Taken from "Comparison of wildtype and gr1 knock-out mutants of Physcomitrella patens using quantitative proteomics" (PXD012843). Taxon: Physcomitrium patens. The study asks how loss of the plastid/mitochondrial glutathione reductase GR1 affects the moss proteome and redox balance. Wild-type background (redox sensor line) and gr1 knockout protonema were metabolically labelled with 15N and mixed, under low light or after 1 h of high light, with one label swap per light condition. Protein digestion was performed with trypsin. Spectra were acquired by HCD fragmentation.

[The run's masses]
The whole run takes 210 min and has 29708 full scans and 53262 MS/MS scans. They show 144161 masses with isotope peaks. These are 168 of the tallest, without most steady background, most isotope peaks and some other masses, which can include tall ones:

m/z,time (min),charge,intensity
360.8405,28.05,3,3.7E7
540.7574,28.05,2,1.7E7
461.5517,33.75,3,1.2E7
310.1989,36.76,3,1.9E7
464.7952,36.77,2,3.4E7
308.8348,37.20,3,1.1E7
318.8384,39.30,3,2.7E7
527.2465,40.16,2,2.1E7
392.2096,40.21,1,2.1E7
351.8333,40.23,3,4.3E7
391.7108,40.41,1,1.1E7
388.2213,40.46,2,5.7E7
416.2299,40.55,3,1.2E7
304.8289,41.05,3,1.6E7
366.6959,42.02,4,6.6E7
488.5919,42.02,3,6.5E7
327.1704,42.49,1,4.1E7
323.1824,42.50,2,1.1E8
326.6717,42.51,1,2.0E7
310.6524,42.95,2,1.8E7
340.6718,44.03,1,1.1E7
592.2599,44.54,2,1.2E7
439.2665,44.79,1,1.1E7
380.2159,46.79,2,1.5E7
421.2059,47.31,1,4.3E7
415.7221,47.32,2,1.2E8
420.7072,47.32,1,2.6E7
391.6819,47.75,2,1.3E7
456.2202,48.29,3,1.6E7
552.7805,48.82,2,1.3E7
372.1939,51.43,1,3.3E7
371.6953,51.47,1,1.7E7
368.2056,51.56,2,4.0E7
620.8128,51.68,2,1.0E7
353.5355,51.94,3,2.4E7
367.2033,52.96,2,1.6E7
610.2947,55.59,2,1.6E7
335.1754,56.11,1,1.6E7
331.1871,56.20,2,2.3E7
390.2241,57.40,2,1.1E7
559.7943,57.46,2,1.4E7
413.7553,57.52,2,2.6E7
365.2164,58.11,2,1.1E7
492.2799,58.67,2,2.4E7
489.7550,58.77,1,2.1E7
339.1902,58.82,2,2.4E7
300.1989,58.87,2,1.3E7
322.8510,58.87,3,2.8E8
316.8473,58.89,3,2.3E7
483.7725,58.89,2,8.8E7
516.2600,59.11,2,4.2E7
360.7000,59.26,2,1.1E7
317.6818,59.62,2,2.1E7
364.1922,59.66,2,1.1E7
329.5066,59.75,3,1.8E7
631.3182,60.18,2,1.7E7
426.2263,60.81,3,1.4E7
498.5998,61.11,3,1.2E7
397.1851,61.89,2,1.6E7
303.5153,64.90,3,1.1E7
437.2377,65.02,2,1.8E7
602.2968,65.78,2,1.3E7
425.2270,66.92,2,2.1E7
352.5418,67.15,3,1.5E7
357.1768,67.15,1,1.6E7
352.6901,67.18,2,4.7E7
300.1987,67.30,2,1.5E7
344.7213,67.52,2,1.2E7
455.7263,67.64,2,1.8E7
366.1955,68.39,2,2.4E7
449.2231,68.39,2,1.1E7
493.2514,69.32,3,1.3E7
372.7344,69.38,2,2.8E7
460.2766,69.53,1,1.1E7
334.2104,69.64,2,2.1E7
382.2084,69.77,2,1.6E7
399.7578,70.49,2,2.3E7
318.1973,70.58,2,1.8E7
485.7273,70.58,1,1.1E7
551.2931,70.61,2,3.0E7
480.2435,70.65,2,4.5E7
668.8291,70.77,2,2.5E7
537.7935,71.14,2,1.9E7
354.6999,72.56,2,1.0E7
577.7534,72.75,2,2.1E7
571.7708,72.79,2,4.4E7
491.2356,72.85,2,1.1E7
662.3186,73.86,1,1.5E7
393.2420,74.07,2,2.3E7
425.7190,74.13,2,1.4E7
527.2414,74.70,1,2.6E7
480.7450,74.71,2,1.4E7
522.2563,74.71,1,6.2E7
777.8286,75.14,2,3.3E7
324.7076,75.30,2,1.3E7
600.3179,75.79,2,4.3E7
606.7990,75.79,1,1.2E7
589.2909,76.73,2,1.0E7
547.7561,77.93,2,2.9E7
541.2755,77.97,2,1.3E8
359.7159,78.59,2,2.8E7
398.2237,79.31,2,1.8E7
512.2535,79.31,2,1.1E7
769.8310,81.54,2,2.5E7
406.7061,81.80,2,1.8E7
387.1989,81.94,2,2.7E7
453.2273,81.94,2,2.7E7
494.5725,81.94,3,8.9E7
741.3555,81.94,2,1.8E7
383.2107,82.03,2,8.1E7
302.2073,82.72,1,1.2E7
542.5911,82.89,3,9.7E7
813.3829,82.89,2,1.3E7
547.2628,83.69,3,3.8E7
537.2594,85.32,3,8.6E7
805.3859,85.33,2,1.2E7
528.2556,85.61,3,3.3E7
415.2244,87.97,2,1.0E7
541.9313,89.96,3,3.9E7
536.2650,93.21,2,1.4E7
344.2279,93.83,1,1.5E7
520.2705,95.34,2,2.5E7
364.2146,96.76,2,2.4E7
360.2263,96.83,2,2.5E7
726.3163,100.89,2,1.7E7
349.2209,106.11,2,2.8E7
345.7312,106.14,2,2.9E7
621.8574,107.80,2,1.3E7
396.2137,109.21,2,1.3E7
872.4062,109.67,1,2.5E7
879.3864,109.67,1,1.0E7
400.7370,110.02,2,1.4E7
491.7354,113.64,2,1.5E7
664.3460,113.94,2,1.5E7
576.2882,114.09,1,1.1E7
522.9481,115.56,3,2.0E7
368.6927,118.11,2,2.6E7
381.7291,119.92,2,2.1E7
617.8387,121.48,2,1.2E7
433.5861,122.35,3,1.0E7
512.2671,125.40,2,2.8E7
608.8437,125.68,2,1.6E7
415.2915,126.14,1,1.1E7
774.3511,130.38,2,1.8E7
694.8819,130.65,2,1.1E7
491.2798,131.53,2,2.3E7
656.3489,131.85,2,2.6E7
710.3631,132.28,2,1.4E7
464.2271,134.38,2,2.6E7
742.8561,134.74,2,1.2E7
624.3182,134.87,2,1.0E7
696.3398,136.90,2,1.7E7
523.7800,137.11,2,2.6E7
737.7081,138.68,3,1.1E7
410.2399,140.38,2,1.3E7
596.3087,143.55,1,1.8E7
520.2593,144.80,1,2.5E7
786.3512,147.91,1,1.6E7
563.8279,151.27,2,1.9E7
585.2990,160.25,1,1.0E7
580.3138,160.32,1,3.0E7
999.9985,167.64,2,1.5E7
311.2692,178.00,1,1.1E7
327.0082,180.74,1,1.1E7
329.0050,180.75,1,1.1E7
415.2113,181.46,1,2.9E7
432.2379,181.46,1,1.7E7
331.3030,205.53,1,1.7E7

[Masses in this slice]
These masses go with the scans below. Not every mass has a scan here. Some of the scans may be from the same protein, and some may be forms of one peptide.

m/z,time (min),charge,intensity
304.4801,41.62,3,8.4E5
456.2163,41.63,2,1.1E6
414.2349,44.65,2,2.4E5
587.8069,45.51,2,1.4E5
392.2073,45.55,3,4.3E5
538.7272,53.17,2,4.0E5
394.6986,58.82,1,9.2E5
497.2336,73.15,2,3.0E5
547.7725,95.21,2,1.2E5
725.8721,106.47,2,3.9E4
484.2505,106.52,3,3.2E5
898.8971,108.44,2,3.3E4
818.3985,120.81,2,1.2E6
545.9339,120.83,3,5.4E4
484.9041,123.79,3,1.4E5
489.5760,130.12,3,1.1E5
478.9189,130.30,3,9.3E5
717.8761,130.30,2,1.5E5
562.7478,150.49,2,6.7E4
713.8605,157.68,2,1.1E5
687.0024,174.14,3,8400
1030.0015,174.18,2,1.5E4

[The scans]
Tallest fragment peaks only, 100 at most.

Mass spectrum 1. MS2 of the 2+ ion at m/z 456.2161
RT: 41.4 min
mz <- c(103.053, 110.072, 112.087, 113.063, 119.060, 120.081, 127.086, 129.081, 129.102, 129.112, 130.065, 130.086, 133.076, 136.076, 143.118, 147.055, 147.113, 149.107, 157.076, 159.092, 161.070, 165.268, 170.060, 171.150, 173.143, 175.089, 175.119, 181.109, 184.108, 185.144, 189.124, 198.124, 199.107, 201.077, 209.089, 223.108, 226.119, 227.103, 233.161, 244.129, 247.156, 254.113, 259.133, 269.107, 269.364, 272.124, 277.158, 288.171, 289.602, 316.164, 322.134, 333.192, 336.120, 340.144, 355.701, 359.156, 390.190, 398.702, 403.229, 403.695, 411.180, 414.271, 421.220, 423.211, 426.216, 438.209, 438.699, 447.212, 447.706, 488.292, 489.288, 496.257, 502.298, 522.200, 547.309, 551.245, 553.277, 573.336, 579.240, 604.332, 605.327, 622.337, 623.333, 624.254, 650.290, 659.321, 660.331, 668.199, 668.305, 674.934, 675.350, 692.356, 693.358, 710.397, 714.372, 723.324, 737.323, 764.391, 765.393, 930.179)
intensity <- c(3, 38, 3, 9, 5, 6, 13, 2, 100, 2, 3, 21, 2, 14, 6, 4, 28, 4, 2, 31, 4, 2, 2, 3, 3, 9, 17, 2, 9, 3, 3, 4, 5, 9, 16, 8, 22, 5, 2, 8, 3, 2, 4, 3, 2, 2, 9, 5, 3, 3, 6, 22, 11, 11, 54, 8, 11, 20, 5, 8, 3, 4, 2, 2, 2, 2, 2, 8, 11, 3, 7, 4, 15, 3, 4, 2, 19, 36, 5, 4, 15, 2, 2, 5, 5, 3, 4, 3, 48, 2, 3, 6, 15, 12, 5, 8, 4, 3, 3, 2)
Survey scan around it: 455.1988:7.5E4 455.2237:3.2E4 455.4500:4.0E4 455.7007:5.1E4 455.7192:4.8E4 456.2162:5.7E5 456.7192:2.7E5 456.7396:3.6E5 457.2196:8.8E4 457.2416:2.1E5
Best candidate: DKDGYWK
Probability: 0.99
Peak identities: y1+ 147.113; y2+ 333.192; y3+ 496.257; y4+ 553.277; y5+ 668.305; y6++ 398.702; b2+ 244.129; b3+ 359.156; b5+ 579.240; y1-H2O+ 129.102; y1-NH3+ 130.086; y2-NH3+ 316.164; y5-H2O+ 650.290; y6-NH3++ 390.190; b2-H2O+ 226.119; b2-NH3+ 227.103; a5+ 551.245; p-H2O++ 447.212; p-NH3++ 447.706; int(DGY) 336.120; int(DGYW) 522.200; imm(Y) 136.076; imm(W) 159.092
Apparently also in the isolation window: AMHAVLDR, charge 2, m/z 456.74; its peaks: y1+ 175.119; b3+ 340.144; y3+ 403.229; b4+ 411.180; y4+ 502.298; y5+ 573.336; b6+ 623.333; y6+ 710.397

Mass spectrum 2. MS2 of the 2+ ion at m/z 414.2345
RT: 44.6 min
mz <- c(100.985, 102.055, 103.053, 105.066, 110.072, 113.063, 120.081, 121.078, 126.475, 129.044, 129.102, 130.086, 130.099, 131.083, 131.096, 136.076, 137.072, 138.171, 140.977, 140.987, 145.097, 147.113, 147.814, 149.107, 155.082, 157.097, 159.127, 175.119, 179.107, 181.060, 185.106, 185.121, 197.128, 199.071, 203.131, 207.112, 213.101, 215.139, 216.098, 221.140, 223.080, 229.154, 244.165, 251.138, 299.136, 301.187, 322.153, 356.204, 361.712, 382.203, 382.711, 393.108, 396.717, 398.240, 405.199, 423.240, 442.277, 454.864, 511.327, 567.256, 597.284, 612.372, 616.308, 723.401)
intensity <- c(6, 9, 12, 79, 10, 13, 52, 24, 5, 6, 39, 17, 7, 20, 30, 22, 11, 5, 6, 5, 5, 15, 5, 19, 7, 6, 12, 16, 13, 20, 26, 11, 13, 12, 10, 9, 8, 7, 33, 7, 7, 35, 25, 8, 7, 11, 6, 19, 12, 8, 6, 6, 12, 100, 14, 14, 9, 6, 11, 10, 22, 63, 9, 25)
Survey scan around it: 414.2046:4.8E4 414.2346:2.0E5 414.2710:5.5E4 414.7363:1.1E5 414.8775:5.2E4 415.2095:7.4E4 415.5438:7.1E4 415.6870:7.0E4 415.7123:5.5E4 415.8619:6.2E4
Best candidate: SQTLPGPK
Probability: 0.99
Peak identities: y1+ 147.113; y2+ 244.165; y3+ 301.187; y4+ 398.240; y5+ 511.327; y6+ 612.372; b2+ 216.098; y1-H2O+ 129.102; y1-NH3+ 130.086; y7-NH3+ 723.401; y7-H2O++ 361.712; b2-NH3+ 199.071; b3-H2O+ 299.136

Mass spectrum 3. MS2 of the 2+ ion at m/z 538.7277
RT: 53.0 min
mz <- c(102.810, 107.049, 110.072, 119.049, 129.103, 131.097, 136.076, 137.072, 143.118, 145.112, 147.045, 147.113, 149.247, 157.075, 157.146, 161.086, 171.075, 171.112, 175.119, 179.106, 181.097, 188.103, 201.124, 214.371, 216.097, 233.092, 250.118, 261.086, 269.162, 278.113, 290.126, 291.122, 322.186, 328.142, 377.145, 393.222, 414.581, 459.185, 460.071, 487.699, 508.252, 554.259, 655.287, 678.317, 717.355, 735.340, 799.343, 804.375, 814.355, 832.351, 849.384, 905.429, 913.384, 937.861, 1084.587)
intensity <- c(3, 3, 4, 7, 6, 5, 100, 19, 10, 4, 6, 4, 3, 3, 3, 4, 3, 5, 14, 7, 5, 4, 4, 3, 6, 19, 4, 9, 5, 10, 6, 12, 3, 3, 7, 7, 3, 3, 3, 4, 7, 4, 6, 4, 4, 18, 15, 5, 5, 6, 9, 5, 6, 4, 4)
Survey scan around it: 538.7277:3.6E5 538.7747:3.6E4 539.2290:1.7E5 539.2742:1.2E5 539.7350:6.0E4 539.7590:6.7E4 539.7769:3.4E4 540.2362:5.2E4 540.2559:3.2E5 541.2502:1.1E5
Best candidate: YNGSM(ox)DAFR
Probability: 0.99
Peak identities: y1+ 175.119; y2+ 322.186; y3+ 393.222; y4+ 508.252; y5+ 655.287; y5++ 328.142; y7+ 799.343; y8+ 913.384; b2+ 278.113; y6-CH4SO+ 678.317; y7-CH4SO+ 735.340; y8-CH4SO+ 849.384; b2-NH3+ 261.086; a2+ 250.118; imm(Y) 136.076

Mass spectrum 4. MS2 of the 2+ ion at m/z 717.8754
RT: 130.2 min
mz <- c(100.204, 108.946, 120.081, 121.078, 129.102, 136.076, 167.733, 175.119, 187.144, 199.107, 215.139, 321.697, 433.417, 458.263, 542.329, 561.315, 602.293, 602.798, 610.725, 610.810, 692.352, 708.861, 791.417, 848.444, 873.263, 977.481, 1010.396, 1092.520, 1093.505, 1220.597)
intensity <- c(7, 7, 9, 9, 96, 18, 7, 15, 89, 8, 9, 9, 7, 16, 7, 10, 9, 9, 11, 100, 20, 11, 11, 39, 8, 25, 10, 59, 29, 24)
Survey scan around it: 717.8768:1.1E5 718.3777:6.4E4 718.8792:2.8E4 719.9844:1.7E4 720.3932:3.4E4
Best candidate: TIKDEGVMSLWR
Probability: 0.99
Peak identities: y1+ 175.119; y4+ 561.315; y5+ 692.352; y6+ 791.417; y7+ 848.444; y8+ 977.481; y9+ 1092.520; y10+ 1220.597; y10++ 610.810; b2+ 215.139; b4+ 458.263; y10-NH3++ 602.293; a2+ 187.144; p-H2O++ 708.861; y10-NH3++ iso1 602.798

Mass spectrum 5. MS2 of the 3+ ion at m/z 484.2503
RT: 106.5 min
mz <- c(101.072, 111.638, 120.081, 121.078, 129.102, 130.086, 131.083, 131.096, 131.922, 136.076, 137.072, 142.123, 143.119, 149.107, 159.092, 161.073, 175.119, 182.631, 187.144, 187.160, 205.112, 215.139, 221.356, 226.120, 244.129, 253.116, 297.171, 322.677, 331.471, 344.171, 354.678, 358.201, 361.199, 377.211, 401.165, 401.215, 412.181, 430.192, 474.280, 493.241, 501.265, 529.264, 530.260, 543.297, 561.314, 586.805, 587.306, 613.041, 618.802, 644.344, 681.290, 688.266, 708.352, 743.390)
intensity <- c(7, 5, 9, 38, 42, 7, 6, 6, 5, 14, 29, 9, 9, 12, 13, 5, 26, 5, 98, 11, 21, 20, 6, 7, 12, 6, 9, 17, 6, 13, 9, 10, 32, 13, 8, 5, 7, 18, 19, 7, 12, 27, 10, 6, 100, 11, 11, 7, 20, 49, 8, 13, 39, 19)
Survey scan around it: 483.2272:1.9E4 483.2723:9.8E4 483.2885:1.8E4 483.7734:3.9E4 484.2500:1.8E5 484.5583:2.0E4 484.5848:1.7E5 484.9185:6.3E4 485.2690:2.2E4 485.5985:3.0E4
Against scan 4, the neutral mass is about 15.99 Da heavier. Recurring here: scan 4's b2+, y1+ and y4+. Moved by the same mass, divided by the ion's charge: that scan's y5+ to 708.352, y10++ to 618.802.
Best candidate: TIKDEGVM(ox)SLWR
Probability: 0.99
Peak identities: y1+ 175.119; y2+ 361.199; y3+ 474.280; y4+ 561.314; y5+ 708.352; y5++ 354.678; y10++ 618.802; b2+ 215.139; b5+ 587.306; b7+ 743.390; y2-NH3+ 344.171; y4-H2O+ 543.297; y5-CH4SO++ 322.677; y10-CH4SO++ 586.805; a2+ 187.144; int(KD) 244.129; int(DEGV) 401.165; int(KDEG) 430.192; imm(W) 159.092

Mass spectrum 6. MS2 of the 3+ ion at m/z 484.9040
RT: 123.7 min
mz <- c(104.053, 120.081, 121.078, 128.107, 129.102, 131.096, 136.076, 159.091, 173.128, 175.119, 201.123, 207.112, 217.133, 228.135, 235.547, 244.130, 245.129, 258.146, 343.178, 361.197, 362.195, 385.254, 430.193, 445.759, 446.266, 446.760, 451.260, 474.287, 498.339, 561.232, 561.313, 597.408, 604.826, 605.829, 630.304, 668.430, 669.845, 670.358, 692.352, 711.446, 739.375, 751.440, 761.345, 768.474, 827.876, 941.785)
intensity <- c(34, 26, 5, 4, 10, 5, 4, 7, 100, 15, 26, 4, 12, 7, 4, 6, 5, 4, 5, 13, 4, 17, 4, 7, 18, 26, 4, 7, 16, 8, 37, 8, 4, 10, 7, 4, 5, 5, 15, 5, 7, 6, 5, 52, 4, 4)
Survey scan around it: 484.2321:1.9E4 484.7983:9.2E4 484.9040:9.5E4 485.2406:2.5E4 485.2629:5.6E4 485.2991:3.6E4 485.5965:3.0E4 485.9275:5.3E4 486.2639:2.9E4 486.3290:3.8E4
Best candidate: TVKDEGMMSLWR
Probability: 0.99
Peak identities: y1+ 175.119; y2+ 361.197; y3+ 474.287; y4+ 561.313; y5+ 692.352; b2+ 201.123; b6+ 630.304; b7+ 761.345; a2+ 173.128; int(KD) 244.130; int(KDEG) 430.193; imm(M) 104.053; imm(W) 159.091

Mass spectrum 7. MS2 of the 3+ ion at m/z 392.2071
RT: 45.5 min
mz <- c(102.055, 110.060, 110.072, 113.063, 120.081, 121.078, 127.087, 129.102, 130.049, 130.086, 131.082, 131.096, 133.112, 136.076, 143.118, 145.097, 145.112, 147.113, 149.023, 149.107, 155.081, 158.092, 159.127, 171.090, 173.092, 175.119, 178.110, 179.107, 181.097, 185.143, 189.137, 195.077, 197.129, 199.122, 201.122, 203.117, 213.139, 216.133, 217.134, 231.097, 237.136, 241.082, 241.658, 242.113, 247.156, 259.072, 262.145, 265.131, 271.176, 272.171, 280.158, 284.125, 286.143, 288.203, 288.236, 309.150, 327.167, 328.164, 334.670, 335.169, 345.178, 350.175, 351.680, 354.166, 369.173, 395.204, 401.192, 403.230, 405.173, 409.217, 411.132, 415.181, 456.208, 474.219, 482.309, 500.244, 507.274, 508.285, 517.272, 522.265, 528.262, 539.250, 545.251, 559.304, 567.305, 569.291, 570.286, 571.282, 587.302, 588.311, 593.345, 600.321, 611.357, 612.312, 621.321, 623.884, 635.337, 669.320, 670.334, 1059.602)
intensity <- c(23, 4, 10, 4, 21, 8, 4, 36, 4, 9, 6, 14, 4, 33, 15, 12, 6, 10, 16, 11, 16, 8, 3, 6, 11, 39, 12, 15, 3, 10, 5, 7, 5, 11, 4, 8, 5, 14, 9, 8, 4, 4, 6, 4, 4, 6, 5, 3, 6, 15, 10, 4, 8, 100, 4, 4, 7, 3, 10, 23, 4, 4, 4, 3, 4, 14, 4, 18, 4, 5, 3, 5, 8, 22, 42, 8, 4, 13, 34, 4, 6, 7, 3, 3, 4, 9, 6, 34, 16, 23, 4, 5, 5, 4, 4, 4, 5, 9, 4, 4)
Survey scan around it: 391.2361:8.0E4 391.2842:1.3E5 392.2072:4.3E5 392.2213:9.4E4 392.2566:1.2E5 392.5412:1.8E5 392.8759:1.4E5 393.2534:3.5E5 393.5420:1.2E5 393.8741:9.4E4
Best candidate: SKEEIANDIR
Probability: 0.99
Peak identities: y1+ 175.119; y2+ 288.203; y3+ 403.230; y4+ 517.272; y5+ 588.311; b2+ 216.133; b3+ 345.178; b3++ 173.092; b4+ 474.219; b5+ 587.302; y1-NH3+ 158.092; y2-NH3+ 271.176; y4-NH3+ 500.244; y5-NH3+ 571.282; y5-NH3++ 286.143; b3-H2O+ 327.167; b4-H2O+ 456.208; b5-H2O+ 569.291; a5+ 559.304; imm(E) 102.055

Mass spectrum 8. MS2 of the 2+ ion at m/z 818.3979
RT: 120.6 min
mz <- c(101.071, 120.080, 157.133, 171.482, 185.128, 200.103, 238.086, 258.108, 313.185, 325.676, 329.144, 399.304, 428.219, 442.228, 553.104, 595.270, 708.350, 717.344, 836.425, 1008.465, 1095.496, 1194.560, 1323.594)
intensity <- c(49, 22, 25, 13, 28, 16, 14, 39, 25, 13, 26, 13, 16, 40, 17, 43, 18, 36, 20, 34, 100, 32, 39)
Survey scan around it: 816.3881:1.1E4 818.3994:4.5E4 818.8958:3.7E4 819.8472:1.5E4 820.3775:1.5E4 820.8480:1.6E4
Best candidate: LAQEVSGDQLGDEFK
Probability: 0.99
Peak identities: y5+ 595.270; y6+ 708.350; y7+ 836.425; y9+ 1008.465; y10+ 1095.496; y11+ 1194.560; y12+ 1323.594; b2+ 185.128; b3+ 313.185; b4+ 442.228; y13-H2O++ 717.344; a2+ 157.133; int(AQ) 200.103; int(QE) 258.108; int(AQE) 329.144; imm(Q) 101.071; imm(F) 120.080

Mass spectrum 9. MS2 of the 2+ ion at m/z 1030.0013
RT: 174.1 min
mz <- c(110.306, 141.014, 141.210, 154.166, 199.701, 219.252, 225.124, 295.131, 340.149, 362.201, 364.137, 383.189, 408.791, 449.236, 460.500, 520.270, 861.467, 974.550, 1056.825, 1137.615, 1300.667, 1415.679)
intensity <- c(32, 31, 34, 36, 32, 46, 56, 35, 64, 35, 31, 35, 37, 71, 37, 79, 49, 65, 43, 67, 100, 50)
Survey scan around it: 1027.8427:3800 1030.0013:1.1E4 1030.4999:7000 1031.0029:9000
Best candidate: ELDANTDYYIDLLASGTGK
Probability: 0.90
Peak identities: y4+ 362.201; y5+ 449.236; y6+ 520.270; y9+ 861.467; y10+ 974.550; y11+ 1137.615; y12+ 1300.667; y13+ 1415.679; b2-H2O+ 225.124; b3-H2O+ 340.149

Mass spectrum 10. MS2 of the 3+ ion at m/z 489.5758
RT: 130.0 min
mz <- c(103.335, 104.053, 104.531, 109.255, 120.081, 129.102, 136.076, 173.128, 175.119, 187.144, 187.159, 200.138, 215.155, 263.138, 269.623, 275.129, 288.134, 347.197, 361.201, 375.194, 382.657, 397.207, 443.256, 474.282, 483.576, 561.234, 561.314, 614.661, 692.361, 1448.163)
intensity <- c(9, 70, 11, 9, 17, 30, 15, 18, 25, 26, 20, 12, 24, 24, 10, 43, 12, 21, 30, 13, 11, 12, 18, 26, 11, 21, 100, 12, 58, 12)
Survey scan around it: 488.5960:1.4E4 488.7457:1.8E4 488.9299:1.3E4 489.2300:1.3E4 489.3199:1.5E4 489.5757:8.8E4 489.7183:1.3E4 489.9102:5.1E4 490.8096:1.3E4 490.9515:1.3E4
Best candidate: TIKDEGMMSLWR
Probability: 0.90
Peak identities: y1+ 175.119; y2+ 361.201; y3+ 474.282; y4+ 561.314; y5+ 692.361; a2+ 187.144; p-H2O+++ 483.576; imm(M) 104.053

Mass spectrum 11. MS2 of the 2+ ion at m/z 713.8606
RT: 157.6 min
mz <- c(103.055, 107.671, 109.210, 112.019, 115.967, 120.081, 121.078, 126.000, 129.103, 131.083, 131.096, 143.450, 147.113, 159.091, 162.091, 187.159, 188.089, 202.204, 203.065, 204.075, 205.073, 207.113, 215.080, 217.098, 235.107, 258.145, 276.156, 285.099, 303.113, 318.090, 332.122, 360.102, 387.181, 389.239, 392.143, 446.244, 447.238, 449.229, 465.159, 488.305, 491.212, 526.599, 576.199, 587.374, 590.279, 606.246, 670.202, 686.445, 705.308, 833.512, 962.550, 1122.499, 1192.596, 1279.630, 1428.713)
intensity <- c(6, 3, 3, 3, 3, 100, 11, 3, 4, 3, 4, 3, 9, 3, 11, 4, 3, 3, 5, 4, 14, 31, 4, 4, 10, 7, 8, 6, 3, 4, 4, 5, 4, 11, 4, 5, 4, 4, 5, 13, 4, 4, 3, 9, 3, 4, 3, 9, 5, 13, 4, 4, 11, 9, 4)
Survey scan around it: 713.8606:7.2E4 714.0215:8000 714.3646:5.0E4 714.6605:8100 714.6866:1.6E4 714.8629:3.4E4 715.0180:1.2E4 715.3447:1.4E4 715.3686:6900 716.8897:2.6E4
Best candidate: FSDDEFVVVLEK
Probability: 0.99
Peak identities: y1+ 147.113; y2+ 276.156; y3+ 389.239; y4+ 488.305; y5+ 587.374; y6+ 686.445; y7+ 833.512; y8+ 962.550; y10+ 1192.596; y11+ 1279.630; b2+ 235.107; b4+ 465.159; y1-H2O+ 129.103; y2-H2O+ 258.145; b2-H2O+ 217.098; b3-H2O+ 332.122; b5-H2O+ 576.199; a2+ 207.113; int(SD) 203.065; int(SDD) 318.090; int(DDE) 360.102; int(DEF) 392.143; int(DEFV) 491.212; imm(F) 120.081

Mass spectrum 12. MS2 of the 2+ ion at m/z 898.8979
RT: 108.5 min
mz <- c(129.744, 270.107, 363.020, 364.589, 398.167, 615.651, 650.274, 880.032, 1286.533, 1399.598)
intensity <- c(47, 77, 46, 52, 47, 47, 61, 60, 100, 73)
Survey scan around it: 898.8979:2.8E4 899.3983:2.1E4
Best candidate: GPDGALDENDFTETSTK
Probability: 0.60
Peak identities: y11+ 1286.533; y12+ 1399.598; b3+ 270.107; b5+ 398.167

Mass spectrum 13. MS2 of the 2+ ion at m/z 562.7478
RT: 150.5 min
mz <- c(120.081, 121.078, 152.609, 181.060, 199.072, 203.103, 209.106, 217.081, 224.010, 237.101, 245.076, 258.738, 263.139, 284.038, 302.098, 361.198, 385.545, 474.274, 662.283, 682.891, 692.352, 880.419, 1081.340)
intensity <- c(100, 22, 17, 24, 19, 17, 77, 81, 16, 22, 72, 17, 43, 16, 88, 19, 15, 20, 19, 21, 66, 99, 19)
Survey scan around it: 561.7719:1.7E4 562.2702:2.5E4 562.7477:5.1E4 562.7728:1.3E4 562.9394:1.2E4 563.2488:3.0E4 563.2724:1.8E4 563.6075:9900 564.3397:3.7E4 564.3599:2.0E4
Against scan 6, the neutral mass is about 328.21 Da lighter. Recurring here: that scan's y2+ and y5+. Moved by the same mass: that scan's b6+ to 302.098 (b3+ here).
Best candidate: DEGMMSLWR
Probability: 0.99
Peak identities: y2+ 361.198; y5+ 692.352; y7+ 880.419; b2+ 245.076; b3+ 302.098; a2+ 217.081

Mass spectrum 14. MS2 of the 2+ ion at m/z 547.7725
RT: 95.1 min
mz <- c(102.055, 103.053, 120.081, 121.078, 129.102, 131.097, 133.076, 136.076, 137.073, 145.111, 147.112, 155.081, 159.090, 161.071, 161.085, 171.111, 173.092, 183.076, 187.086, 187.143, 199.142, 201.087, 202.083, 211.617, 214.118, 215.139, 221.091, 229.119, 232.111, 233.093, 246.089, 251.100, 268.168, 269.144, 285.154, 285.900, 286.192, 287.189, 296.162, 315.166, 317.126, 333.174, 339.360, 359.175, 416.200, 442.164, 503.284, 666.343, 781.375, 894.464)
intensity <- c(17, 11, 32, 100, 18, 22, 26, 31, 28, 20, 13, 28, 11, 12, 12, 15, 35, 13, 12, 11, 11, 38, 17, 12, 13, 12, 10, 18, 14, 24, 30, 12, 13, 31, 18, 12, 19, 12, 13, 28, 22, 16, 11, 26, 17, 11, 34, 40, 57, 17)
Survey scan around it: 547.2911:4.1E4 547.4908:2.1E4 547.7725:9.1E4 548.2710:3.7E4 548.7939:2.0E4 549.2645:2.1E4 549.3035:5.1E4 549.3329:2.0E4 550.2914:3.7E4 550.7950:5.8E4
Best candidate: EAIDYGLADK
Probability: 0.99
Peak identities: y1+ 147.112; y3+ 333.174; y5+ 503.284; y6+ 666.343; y7+ 781.375; y8+ 894.464; b2+ 201.087; y1-H2O+ 129.102; y3-H2O+ 315.166; b2-H2O+ 183.076; b3-H2O+ 296.162; a1+ 102.055; a2+ 173.092; imm(Y) 136.076

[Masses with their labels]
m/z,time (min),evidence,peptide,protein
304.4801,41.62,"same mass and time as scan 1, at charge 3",DKDGYWK,ADP/ATP translocase (A0A2K1J443)
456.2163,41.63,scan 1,DKDGYWK,ADP/ATP translocase (A0A2K1J443)
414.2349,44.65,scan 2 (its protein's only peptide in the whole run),SQTLPGPK,Laccase (A9RMK2) (rests on one peptide)
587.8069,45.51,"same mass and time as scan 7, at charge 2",SKEEIANDIR,ATP-dependent Clp protease proteolytic subunit (A0A2K1J942)
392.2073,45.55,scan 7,SKEEIANDIR,ATP-dependent Clp protease proteolytic subunit (A0A2K1J942)
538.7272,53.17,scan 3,YNGSM(ox)DAFR,ADP/ATP translocase (A0A2K1J443)
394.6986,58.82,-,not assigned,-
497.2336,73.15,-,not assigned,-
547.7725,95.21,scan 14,EAIDYGLADK,ATP-dependent Clp protease proteolytic subunit (A0A2K1J942)
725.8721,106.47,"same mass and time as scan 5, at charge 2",TIKDEGVM(ox)SLWR,ADP/ATP translocase (A0A2K1J443)
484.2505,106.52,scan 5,TIKDEGVM(ox)SLWR,ADP/ATP translocase (A0A2K1J443)
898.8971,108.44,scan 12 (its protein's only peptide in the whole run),GPDGALDENDFTETSTK (uncertain),"Transducin/WD40 repeat-like superfamily protein (A0A2K1KVJ1), if the peptide is right (rests on one peptide)"
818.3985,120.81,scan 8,LAQEVSGDQLGDEFK,40S ribosomal protein S6 (A9TKT5)
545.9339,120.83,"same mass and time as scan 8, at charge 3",LAQEVSGDQLGDEFK,40S ribosomal protein S6 (A9TKT5)
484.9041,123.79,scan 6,TVKDEGMMSLWR,a variant or close relative of ADP/ATP translocase (A0A2K1J443)
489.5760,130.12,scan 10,TIKDEGMMSLWR,a variant or close relative of ADP/ATP translocase (A0A2K1J443)
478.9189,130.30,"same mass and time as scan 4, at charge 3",TIKDEGVMSLWR,ADP/ATP translocase (A0A2K1J443)
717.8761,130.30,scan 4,TIKDEGVMSLWR,ADP/ATP translocase (A0A2K1J443)
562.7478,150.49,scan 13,DEGMMSLWR,a variant or close relative of ADP/ATP translocase (A0A2K1J443)
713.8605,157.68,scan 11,FSDDEFVVVLEK,"Probable N-acetyl-gamma-glutamyl-phosphate reductase, chloroplastic (A0A2K1IHC2)"
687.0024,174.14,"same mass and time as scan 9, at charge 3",ELDANTDYYIDLLASGTGK,ATP-dependent Clp protease proteolytic subunit (A0A2K1J942)
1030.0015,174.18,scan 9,ELDANTDYYIDLLASGTGK,ATP-dependent Clp protease proteolytic subunit (A0A2K1J942)

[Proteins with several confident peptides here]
- Scans 1, 3, 4, 5, 6, 10 and 13: 6 peptides of ADP/ATP translocase (LOC112294188, A0A2K1J443) or of its close relatives.
- Scans 7, 9 and 14: 3 peptides of ATP-dependent Clp protease proteolytic subunit (LOC112293549, A0A2K1J942). These scans cover residues 305-333 and 342-351 of its 393 residues.